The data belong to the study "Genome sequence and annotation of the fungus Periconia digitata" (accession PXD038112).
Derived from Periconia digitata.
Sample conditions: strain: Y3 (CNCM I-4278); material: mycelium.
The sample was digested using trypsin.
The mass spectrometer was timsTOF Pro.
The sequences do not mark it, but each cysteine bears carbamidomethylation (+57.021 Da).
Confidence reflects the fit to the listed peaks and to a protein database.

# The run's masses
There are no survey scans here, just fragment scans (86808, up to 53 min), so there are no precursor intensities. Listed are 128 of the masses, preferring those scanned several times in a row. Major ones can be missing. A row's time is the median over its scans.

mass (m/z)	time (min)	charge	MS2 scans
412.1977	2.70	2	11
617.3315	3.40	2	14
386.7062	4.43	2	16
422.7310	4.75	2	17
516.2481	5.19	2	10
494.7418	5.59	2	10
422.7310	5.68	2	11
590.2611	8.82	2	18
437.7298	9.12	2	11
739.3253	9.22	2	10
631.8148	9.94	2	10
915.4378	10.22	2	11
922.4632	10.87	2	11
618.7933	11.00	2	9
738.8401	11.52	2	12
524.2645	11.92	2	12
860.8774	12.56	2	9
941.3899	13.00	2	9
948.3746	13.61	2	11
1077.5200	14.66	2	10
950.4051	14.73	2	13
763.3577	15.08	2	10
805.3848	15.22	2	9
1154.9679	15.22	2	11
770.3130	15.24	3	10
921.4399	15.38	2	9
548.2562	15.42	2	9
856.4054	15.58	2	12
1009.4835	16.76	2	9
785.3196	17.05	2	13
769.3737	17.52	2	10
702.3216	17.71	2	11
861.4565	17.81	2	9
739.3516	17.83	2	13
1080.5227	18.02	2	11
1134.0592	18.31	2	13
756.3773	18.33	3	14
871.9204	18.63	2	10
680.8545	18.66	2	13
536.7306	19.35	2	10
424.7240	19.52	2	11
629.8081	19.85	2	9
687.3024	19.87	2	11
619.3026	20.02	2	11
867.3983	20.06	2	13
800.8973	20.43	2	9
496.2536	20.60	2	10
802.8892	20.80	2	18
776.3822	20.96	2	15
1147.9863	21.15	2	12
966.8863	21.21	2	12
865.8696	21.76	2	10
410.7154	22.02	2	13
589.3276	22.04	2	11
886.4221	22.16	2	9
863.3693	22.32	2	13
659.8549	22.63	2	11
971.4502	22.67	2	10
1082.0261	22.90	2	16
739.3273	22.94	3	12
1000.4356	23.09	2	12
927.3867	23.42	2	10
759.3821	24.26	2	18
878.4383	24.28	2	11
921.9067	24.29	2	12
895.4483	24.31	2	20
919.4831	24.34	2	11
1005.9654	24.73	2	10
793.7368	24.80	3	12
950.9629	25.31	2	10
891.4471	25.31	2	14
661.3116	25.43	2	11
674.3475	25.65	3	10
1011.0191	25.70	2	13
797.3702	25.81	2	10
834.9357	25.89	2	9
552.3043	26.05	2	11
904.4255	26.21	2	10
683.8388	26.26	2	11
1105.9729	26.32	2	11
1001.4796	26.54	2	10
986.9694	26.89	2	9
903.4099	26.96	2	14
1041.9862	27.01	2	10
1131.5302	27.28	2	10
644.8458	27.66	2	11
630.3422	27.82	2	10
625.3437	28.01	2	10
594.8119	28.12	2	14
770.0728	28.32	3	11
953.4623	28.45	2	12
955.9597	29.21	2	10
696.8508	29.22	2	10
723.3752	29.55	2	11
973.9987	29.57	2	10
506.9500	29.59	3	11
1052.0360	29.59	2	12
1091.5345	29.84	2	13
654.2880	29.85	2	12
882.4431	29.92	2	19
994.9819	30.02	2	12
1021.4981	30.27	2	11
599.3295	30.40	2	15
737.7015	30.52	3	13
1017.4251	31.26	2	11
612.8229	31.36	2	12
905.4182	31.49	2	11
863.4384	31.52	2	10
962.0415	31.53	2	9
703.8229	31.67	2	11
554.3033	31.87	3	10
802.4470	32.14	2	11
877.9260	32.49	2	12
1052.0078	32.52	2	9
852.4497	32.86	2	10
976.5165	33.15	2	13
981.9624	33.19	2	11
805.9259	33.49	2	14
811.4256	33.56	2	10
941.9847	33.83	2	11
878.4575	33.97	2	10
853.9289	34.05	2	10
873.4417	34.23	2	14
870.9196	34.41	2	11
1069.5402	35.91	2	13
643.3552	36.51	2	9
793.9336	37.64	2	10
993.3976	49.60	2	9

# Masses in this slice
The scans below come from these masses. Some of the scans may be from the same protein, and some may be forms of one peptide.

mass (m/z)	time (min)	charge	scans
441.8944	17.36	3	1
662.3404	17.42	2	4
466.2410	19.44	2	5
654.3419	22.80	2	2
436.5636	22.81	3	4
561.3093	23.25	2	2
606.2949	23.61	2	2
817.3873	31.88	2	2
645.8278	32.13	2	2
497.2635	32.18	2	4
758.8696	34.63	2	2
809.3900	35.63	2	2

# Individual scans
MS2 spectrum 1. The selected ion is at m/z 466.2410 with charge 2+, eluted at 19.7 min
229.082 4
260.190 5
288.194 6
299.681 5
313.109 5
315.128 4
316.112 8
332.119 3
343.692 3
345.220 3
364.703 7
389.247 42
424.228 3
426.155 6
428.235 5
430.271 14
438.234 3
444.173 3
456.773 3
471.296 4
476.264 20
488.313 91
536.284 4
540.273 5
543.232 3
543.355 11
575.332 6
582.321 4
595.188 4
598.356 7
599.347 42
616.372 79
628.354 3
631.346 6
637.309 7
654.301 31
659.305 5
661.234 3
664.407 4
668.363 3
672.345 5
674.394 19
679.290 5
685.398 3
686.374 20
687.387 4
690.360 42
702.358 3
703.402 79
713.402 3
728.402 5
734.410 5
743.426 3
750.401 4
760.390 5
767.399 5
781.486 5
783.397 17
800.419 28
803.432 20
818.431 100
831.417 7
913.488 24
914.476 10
Hits: {"(+42.01)-ADSQVTLR": "high, 99%"}
From: 40S ribosomal protein S24 (PDIGIT_LOCUS7551, A0A9W4XN15)
Marked peaks:
m/z 229.082: b(2)
m/z 299.681: y(5)-H2O 2+
m/z 316.112: b(3)
m/z 343.692: y(6)-NH3 2+
m/z 389.247: y(3)
m/z 426.155: b(4)-H2O
m/z 444.173: b(4)
m/z 471.296: y(4)-NH3
m/z 488.313: y(4)
m/z 543.232: b(5)
m/z 598.356: y(5)-H2O
m/z 599.347: y(5)-NH3
m/z 616.372: y(5)
m/z 685.398: y(6)-H2O
m/z 686.374: y(6)-NH3
m/z 703.402: y(6)
m/z 800.419: y(7)-H2O
m/z 818.431: y(7)

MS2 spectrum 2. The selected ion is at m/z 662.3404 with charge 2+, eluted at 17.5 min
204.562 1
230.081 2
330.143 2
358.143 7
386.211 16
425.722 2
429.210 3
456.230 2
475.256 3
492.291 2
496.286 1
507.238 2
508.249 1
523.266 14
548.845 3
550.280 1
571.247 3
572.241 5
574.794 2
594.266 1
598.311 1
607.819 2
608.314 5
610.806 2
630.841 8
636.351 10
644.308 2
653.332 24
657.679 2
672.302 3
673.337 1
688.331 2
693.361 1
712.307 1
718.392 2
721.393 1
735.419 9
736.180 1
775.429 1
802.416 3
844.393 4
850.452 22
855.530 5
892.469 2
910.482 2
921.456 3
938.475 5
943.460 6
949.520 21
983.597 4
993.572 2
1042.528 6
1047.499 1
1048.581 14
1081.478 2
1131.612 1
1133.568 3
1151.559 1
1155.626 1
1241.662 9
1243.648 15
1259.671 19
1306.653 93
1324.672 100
Hits: {"QM(+15.99)VVDVLHPNR": "high, 99%"}
From: 40S ribosomal protein S24 (PDIGIT_LOCUS7551, A0A9W4XN15)
Marked peaks:
m/z 358.143: b(3)-NH3
m/z 386.211: y(3)
m/z 425.722: y(7) 2+
m/z 456.230: b(4)-H2O
m/z 475.256: y(8) 2+
m/z 523.266: y(4)
m/z 571.247: b(5)-H2O
m/z 572.241: b(5)-NH3
m/z 598.311: y(10) 2+
m/z 636.351: y(5)
m/z 653.332: precursor-H2O 2+
m/z 688.331: b(6)
m/z 718.392: y(6)-NH3
m/z 735.419: y(6)
m/z 850.452: y(7)
m/z 921.456: b(8)-NH3
m/z 938.475: b(8)
m/z 949.520: y(8)
m/z 1048.581: y(9)
m/z 1131.612: y(10)-CH4SO

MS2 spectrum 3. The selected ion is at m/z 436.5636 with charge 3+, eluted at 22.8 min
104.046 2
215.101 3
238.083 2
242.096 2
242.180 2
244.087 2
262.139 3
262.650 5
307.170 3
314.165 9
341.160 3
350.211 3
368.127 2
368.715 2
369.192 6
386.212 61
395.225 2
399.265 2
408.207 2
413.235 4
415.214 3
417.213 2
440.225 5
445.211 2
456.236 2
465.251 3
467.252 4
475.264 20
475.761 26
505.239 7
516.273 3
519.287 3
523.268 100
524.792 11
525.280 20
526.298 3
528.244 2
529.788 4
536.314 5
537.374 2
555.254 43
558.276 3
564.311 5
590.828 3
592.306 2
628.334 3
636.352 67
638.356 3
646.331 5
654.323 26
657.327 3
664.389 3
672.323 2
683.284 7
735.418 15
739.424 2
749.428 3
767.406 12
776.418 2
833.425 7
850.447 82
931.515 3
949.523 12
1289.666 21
Against scan 2, the neutral mass is about 16.00 Da lighter. The peaks in common include that scan's y(3), y(4), y(5), y(6), y(7), y(8) and y(8) 2+. Shifted by that mass: scan 2's b(6) to 672.323.
Hits: {"QMVVDVLHPNR": "high, 99%"}
From: 40S ribosomal protein S24 (PDIGIT_LOCUS7551, A0A9W4XN15)
Marked peaks:
m/z 215.101: internal-VD
m/z 242.096: b(2)-H2O
m/z 262.139: y(4) 2+
m/z 341.160: b(3)-H2O
m/z 369.192: y(3)-NH3
m/z 386.212: y(3)
m/z 413.235: internal-VVDV
m/z 417.213: y(7)-NH3 2+
m/z 440.225: b(4)-H2O
m/z 445.211: internal-MVVD
m/z 475.264: y(8) 2+
m/z 516.273: y(9)-NH3 2+
m/z 523.268: y(4)
m/z 524.792: y(9) 2+
m/z 555.254: b(5)-H2O
m/z 558.276: b(10)-H2O 2+
m/z 636.352: y(5)
m/z 654.323: b(6)-H2O
m/z 672.323: b(6)
m/z 735.418: y(6)
m/z 767.406: b(7)-H2O
m/z 833.425: y(7)-NH3
m/z 850.447: y(7)
m/z 931.515: y(8)-H2O
m/z 949.523: y(8)

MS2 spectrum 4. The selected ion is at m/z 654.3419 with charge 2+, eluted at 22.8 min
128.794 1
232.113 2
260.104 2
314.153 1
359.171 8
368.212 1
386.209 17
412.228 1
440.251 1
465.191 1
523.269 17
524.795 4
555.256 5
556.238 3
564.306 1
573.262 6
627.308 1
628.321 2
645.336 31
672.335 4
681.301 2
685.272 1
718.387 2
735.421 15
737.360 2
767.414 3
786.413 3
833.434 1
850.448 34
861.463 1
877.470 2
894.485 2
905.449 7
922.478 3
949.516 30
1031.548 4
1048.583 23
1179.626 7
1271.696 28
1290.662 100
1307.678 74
Same neutral mass as scan 3, in a different charge state and at about the same time. Shared peaks include scan 3's b(6), y(3), y(4), y(6), y(7), y(8) and y(9) 2+.
Hits: {"QMVVDVLHPNR": "high, 99%"}
From: 40S ribosomal protein S24 (PDIGIT_LOCUS7551, A0A9W4XN15)
Marked peaks:
m/z 232.113: a(2)
m/z 260.104: b(2)
m/z 359.171: b(3)
m/z 368.212: y(6) 2+
m/z 386.209: y(3)
m/z 523.269: y(4)
m/z 524.795: y(9) 2+
m/z 555.256: b(5)-H2O
m/z 556.238: b(5)-NH3
m/z 573.262: b(5)
m/z 645.336: precursor-H2O 2+
m/z 672.335: b(6)
m/z 718.387: y(6)-NH3
m/z 735.421: y(6)
m/z 767.414: b(7)-H2O
m/z 850.448: y(7)
m/z 894.485: a(8)
m/z 905.449: b(8)-NH3
m/z 922.478: b(8)
m/z 949.516: y(8)
m/z 1031.548: y(9)-NH3
m/z 1048.583: y(9)
m/z 1179.626: y(10)
m/z 1307.678: precursor

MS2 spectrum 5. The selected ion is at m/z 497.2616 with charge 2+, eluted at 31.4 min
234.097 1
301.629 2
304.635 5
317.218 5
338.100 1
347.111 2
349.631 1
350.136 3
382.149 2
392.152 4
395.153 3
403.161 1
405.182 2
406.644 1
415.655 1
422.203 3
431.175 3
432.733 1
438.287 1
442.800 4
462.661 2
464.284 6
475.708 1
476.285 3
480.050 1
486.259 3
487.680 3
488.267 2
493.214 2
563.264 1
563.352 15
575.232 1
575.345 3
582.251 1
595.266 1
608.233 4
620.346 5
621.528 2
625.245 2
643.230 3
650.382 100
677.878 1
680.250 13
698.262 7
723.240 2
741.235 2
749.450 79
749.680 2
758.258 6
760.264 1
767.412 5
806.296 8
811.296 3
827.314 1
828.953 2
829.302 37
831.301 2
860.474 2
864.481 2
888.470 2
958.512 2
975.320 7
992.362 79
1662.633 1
Hits: {"DEVSVFGLK": "high, 99%"}
From: 40S ribosomal protein S24 (PDIGIT_LOCUS7551, A0A9W4XN15)
Marked peaks:
m/z 317.218: y(3)
m/z 431.175: b(4)
m/z 464.284: y(4)
m/z 563.352: y(5)
m/z 650.382: y(6)
m/z 749.450: y(7)

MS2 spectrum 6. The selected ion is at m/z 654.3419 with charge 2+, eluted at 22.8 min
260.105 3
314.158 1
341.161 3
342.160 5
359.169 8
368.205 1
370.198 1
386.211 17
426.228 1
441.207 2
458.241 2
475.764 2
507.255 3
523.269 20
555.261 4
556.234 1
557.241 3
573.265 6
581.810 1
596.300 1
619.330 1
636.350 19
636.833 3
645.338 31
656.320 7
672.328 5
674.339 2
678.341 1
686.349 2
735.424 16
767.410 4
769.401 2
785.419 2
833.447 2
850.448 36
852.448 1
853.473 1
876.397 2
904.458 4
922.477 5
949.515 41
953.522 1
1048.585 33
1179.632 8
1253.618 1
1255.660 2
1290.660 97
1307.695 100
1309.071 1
The same precursor as scan 4 and at about the same time. Shared peaks include that scan's b(8), y(3), y(4), y(6), y(7), y(8), y(9) and y(10).
Hits: {"QMVVDVLHPNR": "high, 99%"}
From: 40S ribosomal protein S24 (PDIGIT_LOCUS7551, A0A9W4XN15)
Marked peaks:
m/z 260.105: b(2)
m/z 341.161: b(3)-H2O
m/z 359.169: b(3)
m/z 368.205: y(3)-H2O
m/z 386.211: y(3)
m/z 441.207: b(4)-NH3
m/z 458.241: b(4)
m/z 523.269: y(4)
m/z 555.261: b(5)-H2O
m/z 556.234: b(5)-NH3
m/z 573.265: b(5)
m/z 581.810: y(10)-NH3 2+
m/z 619.330: y(5)-NH3
m/z 636.350: y(5)
m/z 645.338: precursor-H2O 2+
m/z 672.328: b(6)
m/z 735.424: y(6)
m/z 767.410: b(7)-H2O
m/z 785.419: b(7)
m/z 850.448: y(7)
m/z 904.458: b(8)-H2O
m/z 922.477: b(8)
m/z 949.515: y(8)
m/z 1048.585: y(9)
m/z 1179.632: y(10)

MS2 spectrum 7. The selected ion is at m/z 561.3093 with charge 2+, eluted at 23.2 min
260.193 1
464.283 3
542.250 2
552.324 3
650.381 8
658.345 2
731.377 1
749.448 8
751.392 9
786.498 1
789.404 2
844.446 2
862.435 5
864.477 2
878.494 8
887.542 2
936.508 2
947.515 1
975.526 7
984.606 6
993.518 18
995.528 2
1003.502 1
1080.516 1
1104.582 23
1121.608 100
Compared with scan 5, the neutral mass is about 128.10 Da heavier. The peaks in common include scan 5's y(4), y(6) and y(7).
Hits: {"KDEVSVFGLK": "high, 99%"}
From: 40S ribosomal protein S24 (PDIGIT_LOCUS7551, A0A9W4XN15)
Marked peaks:
m/z 260.193: y(2)
m/z 464.283: y(4)
m/z 542.250: b(5)-NH3
m/z 650.381: y(6)
m/z 658.345: b(6)
m/z 749.448: y(7)
m/z 862.435: b(8)
m/z 878.494: y(8)
m/z 947.515: a(9)
m/z 975.526: b(9)
m/z 993.518: y(9)
m/z 1121.608: precursor

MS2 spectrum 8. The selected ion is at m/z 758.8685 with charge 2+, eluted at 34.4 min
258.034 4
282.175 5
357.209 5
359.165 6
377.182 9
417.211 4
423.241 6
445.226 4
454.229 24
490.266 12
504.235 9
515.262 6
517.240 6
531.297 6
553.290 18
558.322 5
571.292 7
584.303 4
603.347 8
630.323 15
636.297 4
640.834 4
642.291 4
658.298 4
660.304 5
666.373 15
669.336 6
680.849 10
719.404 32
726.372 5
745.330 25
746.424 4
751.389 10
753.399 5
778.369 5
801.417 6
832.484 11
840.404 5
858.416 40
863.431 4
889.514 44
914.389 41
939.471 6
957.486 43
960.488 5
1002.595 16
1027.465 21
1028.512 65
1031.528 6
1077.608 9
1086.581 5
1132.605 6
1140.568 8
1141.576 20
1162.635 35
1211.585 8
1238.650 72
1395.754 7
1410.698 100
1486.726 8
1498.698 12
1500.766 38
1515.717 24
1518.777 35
Hits: {"TGFALIYDSAEAMK": "fairly high, 85%"}
From: 40S ribosomal protein S24 (PDIGIT_LOCUS7551, A0A9W4XN15)
Marked peaks:
m/z 359.165: b(4)-H2O
m/z 377.182: b(4)
m/z 490.266: b(5)
m/z 603.347: b(6)
m/z 636.297: y(6)
m/z 863.431: b(8)-H2O
m/z 914.389: y(8)
m/z 1027.465: y(9)
m/z 1140.568: y(10)
m/z 1211.585: y(11)

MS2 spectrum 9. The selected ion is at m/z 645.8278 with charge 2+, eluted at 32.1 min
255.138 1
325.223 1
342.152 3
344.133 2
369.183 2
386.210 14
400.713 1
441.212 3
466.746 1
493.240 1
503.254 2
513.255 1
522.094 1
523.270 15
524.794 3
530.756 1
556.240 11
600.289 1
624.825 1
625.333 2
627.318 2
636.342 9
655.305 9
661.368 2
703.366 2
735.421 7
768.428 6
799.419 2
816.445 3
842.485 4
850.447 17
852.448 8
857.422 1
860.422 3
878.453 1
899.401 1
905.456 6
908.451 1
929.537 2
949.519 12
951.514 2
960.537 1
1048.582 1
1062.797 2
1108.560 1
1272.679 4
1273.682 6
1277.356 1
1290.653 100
Against scan 3, the neutral mass is about 17.03 Da lighter. Shared peaks include scan 3's y(3), y(4), y(5), y(6), y(7), y(8) and y(9) 2+. Moved by the same mass: scan 3's b(6) to 655.305.
Hits: {"(-17.03)-QMVVDVLHPNR": "high, 99%"}
From: 40S ribosomal protein S24 (PDIGIT_LOCUS7551, A0A9W4XN15)
Marked peaks:
m/z 342.152: b(3)
m/z 369.183: y(3)-NH3
m/z 386.210: y(3)
m/z 441.212: b(4)
m/z 466.746: y(8)-NH3 2+
m/z 493.240: b(9)-NH3 2+
m/z 523.270: y(4)
m/z 524.794: y(9) 2+
m/z 556.240: b(5)
m/z 636.342: y(5)
m/z 655.305: b(6)
m/z 735.421: y(6)
m/z 850.447: y(7)
m/z 905.456: b(8)
m/z 949.519: y(8)
m/z 1048.582: y(9)
m/z 1290.653: precursor

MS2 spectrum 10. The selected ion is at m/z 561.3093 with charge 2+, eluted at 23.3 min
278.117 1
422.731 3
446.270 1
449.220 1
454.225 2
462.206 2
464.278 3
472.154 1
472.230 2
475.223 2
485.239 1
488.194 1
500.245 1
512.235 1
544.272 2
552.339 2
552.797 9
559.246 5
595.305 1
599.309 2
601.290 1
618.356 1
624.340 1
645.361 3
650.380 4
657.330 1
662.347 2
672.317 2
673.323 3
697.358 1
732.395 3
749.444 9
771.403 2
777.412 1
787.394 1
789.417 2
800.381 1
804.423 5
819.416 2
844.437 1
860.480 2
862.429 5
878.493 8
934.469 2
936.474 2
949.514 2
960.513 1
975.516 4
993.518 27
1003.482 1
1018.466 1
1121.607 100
The same precursor as scan 7 and at about the same time. Recurring here: scan 7's b(8), b(9), y(4), y(6), y(7), y(8) and y(9).
Hits: {"KDEVSVFGLK": "high, 99%"}
From: 40S ribosomal protein S24 (PDIGIT_LOCUS7551, A0A9W4XN15)
Marked peaks:
m/z 446.270: y(4)-H2O
m/z 454.225: b(4)-H2O
m/z 464.278: y(4)
m/z 472.230: b(4)
m/z 552.797: precursor-NH3 2+
m/z 650.380: y(6)
m/z 749.444: y(7)
m/z 787.394: b(7)-H2O
m/z 860.480: y(8)-H2O
m/z 862.429: b(8)
m/z 878.493: y(8)
m/z 975.516: b(9)
m/z 993.518: y(9)
m/z 1121.607: precursor

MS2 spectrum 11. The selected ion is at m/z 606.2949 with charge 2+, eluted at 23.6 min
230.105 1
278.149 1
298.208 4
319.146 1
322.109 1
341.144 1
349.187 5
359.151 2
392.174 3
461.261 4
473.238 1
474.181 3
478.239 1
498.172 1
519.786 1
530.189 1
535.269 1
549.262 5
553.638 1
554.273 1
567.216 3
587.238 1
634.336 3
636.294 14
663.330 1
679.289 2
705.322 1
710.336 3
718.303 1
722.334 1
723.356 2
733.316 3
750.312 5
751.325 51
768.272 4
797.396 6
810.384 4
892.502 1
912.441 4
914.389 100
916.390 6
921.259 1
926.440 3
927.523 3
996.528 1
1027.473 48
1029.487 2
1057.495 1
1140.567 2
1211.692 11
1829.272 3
Relative to scan 8, this peptide measures about 305.15 Da lighter. Shared peaks include that scan's y(6), y(8), y(9) and y(10). Moved by the same mass: scan 8's b(6) to 298.208 (b(3) here).
Hits: {"ALIYDSAEAMK": "high, 99%"}
From: 40S ribosomal protein S24 (PDIGIT_LOCUS7551, A0A9W4XN15)
Marked peaks:
m/z 278.149: y(2)
m/z 298.208: b(3)
m/z 349.187: y(3)
m/z 359.151: internal-SAEA
m/z 478.239: y(4)
m/z 549.262: y(5)
m/z 636.294: y(6)
m/z 663.330: b(6)
m/z 733.316: y(7)-H2O
m/z 751.325: y(7)
m/z 914.389: y(8)
m/z 1027.473: y(9)
m/z 1140.567: y(10)

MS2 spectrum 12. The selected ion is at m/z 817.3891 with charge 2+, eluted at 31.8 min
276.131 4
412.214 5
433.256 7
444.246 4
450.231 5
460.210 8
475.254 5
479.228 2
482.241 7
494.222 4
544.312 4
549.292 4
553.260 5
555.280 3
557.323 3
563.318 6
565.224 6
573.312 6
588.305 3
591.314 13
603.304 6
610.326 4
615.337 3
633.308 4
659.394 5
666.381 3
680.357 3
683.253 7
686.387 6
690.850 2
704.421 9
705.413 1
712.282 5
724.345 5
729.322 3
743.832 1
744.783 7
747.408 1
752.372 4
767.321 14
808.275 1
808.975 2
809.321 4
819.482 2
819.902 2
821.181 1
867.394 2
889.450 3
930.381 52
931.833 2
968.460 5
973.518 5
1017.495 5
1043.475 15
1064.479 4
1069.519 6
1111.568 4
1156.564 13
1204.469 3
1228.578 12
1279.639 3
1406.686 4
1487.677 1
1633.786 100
Hits: {"TTGFALIYDSAEAM(+15.99)K": "high, 99%"}
From: 40S ribosomal protein S24 (PDIGIT_LOCUS7551, A0A9W4XN15)
Marked peaks:
m/z 460.210: b(5)-H2O
m/z 494.222: y(4)
m/z 563.318: a(6)
m/z 573.312: b(6)-H2O
m/z 591.314: b(6)
m/z 686.387: b(7)-H2O
m/z 767.321: y(7)
m/z 930.381: y(8)
m/z 1043.475: y(9)
m/z 1069.519: b(10)
m/z 1156.564: y(10)
m/z 1487.677: b(14)
m/z 1633.786: precursor

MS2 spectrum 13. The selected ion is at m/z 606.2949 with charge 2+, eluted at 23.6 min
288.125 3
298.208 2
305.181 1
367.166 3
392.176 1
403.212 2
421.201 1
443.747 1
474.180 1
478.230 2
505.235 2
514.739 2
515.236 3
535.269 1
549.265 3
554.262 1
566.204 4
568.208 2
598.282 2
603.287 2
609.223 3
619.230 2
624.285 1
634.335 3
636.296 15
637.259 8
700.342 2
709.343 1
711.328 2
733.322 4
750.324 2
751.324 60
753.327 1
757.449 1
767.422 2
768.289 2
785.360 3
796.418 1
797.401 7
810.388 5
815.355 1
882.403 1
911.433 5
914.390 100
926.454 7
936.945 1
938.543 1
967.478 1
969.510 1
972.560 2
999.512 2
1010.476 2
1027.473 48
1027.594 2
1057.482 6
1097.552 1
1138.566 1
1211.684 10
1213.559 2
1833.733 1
The same precursor as scan 11 and at about the same time. Recurring here: that scan's b(3), y(4), y(5), y(6), y(7), y(8) and y(9).
Hits: {"ALIYDSAEAMK": "high, 99%"}
From: 40S ribosomal protein S24 (PDIGIT_LOCUS7551, A0A9W4XN15)
Marked peaks:
m/z 298.208: b(3)
m/z 367.166: y(7)-H2O 2+
m/z 392.176: internal-IYD
m/z 478.230: y(4)
m/z 505.235: y(9)-H2O 2+
m/z 549.265: y(5)
m/z 636.296: y(6)
m/z 733.322: y(7)-H2O
m/z 751.324: y(7)
m/z 914.390: y(8)
m/z 1027.473: y(9)

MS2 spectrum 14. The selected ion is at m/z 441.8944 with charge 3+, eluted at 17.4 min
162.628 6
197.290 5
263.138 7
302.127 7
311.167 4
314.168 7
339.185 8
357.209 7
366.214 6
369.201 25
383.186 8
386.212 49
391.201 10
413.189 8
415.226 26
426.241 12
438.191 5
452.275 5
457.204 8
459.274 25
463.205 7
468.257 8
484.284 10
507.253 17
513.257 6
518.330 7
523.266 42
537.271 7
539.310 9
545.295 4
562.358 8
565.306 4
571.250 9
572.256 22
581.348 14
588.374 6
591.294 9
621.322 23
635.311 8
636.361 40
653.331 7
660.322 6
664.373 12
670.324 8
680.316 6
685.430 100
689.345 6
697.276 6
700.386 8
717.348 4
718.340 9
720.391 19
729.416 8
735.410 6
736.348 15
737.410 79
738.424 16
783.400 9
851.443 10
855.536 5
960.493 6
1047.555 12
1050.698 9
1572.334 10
The same neutral mass as scan 2, at another charge and at about the same time. Shared peaks include that scan's y(3), y(4) and y(5).
Hits: {"QM(+15.99)VVDVLHPNR": "fairly high, 90%"}
From: 40S ribosomal protein S24 (PDIGIT_LOCUS7551, A0A9W4XN15)
Marked peaks:
m/z 386.212: y(3)
m/z 457.204: b(4)-NH3
m/z 523.266: y(4)
m/z 571.250: b(5)-H2O
m/z 636.361: y(5)
m/z 670.324: b(6)-H2O
m/z 783.400: b(7)-H2O

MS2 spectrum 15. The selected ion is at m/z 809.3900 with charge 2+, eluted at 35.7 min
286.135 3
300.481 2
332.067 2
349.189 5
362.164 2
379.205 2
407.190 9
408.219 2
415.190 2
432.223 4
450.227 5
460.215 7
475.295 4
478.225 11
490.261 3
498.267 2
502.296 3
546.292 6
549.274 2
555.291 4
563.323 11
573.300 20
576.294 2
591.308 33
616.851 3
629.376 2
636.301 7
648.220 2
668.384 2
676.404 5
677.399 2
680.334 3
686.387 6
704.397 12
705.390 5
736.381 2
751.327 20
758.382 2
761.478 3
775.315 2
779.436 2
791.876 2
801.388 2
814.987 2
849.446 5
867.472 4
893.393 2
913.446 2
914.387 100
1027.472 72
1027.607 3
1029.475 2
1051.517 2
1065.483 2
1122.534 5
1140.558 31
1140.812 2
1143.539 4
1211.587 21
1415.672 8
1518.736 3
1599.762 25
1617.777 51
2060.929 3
Relative to scan 12, the neutral mass is about 16.00 Da lighter. Shared peaks include that scan's b(6). Moved by the same mass: scan 12's y(7) to 751.327, y(8) to 914.387, y(9) to 1027.472.
Hits: {"TTGFALIYDSAEAMK": "high, 99%"}
From: 40S ribosomal protein S24 (PDIGIT_LOCUS7551, A0A9W4XN15)
Marked peaks:
m/z 349.189: y(3)
m/z 407.190: b(4)
m/z 460.215: b(5)-H2O
m/z 478.225: b(5)
m/z 549.274: y(5)
m/z 573.300: b(6)-H2O
m/z 591.308: b(6)
m/z 636.301: y(6)
m/z 676.404: a(7)
m/z 686.387: b(7)-H2O
m/z 704.397: b(7)
m/z 751.327: y(7)
m/z 849.446: b(8)-H2O
m/z 867.472: b(8)
m/z 914.387: y(8)
m/z 1027.472: y(9)
m/z 1051.517: b(10)-H2O
m/z 1122.534: b(11)-H2O
m/z 1140.558: b(11)
m/z 1211.587: y(11)
m/z 1415.672: y(13)
m/z 1617.777: precursor

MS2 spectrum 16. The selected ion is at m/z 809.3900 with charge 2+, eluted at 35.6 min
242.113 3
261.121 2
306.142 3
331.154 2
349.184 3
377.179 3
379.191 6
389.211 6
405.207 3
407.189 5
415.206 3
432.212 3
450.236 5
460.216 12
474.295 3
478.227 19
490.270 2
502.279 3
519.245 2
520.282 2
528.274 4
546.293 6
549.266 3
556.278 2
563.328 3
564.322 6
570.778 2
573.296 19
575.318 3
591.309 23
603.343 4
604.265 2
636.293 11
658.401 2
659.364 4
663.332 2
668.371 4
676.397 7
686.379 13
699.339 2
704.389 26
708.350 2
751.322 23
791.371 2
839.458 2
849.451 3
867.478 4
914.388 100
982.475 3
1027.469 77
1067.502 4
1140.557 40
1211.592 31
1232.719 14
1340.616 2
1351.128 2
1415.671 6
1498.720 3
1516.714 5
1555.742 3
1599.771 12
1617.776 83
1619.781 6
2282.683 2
Same precursor as scan 15 and at about the same time. Shared peaks include that scan's y(3), y(5), y(6), y(7), y(8), y(9), y(11) and y(13).
Hits: {"TTGFALIYDSAEAMK": "high, 99%"}
From: 40S ribosomal protein S24 (PDIGIT_LOCUS7551, A0A9W4XN15)
Marked peaks:
m/z 242.113: b(3)-H2O
m/z 261.121: y(2)-NH3
m/z 306.142: internal-TGF
m/z 349.184: y(3)
m/z 377.179: internal-TGFA
m/z 407.189: b(4)
m/z 460.216: b(5)-H2O
m/z 478.227: b(5)
m/z 549.266: y(5)
m/z 570.778: y(10) 2+
m/z 573.296: b(6)-H2O
m/z 591.309: b(6)
m/z 636.293: y(6)
m/z 676.397: a(7)
m/z 686.379: b(7)-H2O
m/z 699.339: y(13)-H2O 2+
m/z 704.389: b(7)
m/z 708.350: y(13) 2+
m/z 751.322: y(7)
m/z 849.451: b(8)-H2O
m/z 914.388: y(8)
m/z 982.475: b(9)
m/z 1027.469: y(9)
m/z 1140.557: b(11)
m/z 1211.592: y(11)
m/z 1340.616: b(13)
m/z 1415.671: y(13)
m/z 1498.720: y(14)-H2O
m/z 1516.714: y(14)
m/z 1617.776: precursor

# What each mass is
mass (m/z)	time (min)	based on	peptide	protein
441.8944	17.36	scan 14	QM(+15.99)VVDVLHPNR	40S ribosomal protein S24 (A0A9W4XN15)
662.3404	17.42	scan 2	QM(+15.99)VVDVLHPNR	40S ribosomal protein S24 (A0A9W4XN15)
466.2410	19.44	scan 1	(+42.01)-ADSQVTLR	40S ribosomal protein S24 (A0A9W4XN15)
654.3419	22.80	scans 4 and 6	QMVVDVLHPNR	40S ribosomal protein S24 (A0A9W4XN15)
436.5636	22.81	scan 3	QMVVDVLHPNR	40S ribosomal protein S24 (A0A9W4XN15)
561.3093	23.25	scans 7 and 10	KDEVSVFGLK	40S ribosomal protein S24 (A0A9W4XN15)
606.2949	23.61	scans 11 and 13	ALIYDSAEAMK	40S ribosomal protein S24 (A0A9W4XN15)
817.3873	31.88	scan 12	TTGFALIYDSAEAM(+15.99)K	40S ribosomal protein S24 (A0A9W4XN15)
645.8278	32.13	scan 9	(-17.03)-QMVVDVLHPNR	40S ribosomal protein S24 (A0A9W4XN15)
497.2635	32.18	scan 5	DEVSVFGLK	40S ribosomal protein S24 (A0A9W4XN15)
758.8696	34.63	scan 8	TGFALIYDSAEAMK	40S ribosomal protein S24 (A0A9W4XN15)
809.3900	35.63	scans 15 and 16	TTGFALIYDSAEAMK	40S ribosomal protein S24 (A0A9W4XN15)

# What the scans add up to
- Scans 1, 2, 3, 4, 5, 6, 7, 8, 9, 10, 11, 12, 13, 14, 15 and 16: 7 peptides of 40S ribosomal protein S24 (PDIGIT_LOCUS7551, A0A9W4XN15). These scans cover residues 2-9, 23-33, 53-62 and 70-84 of its 134 residues.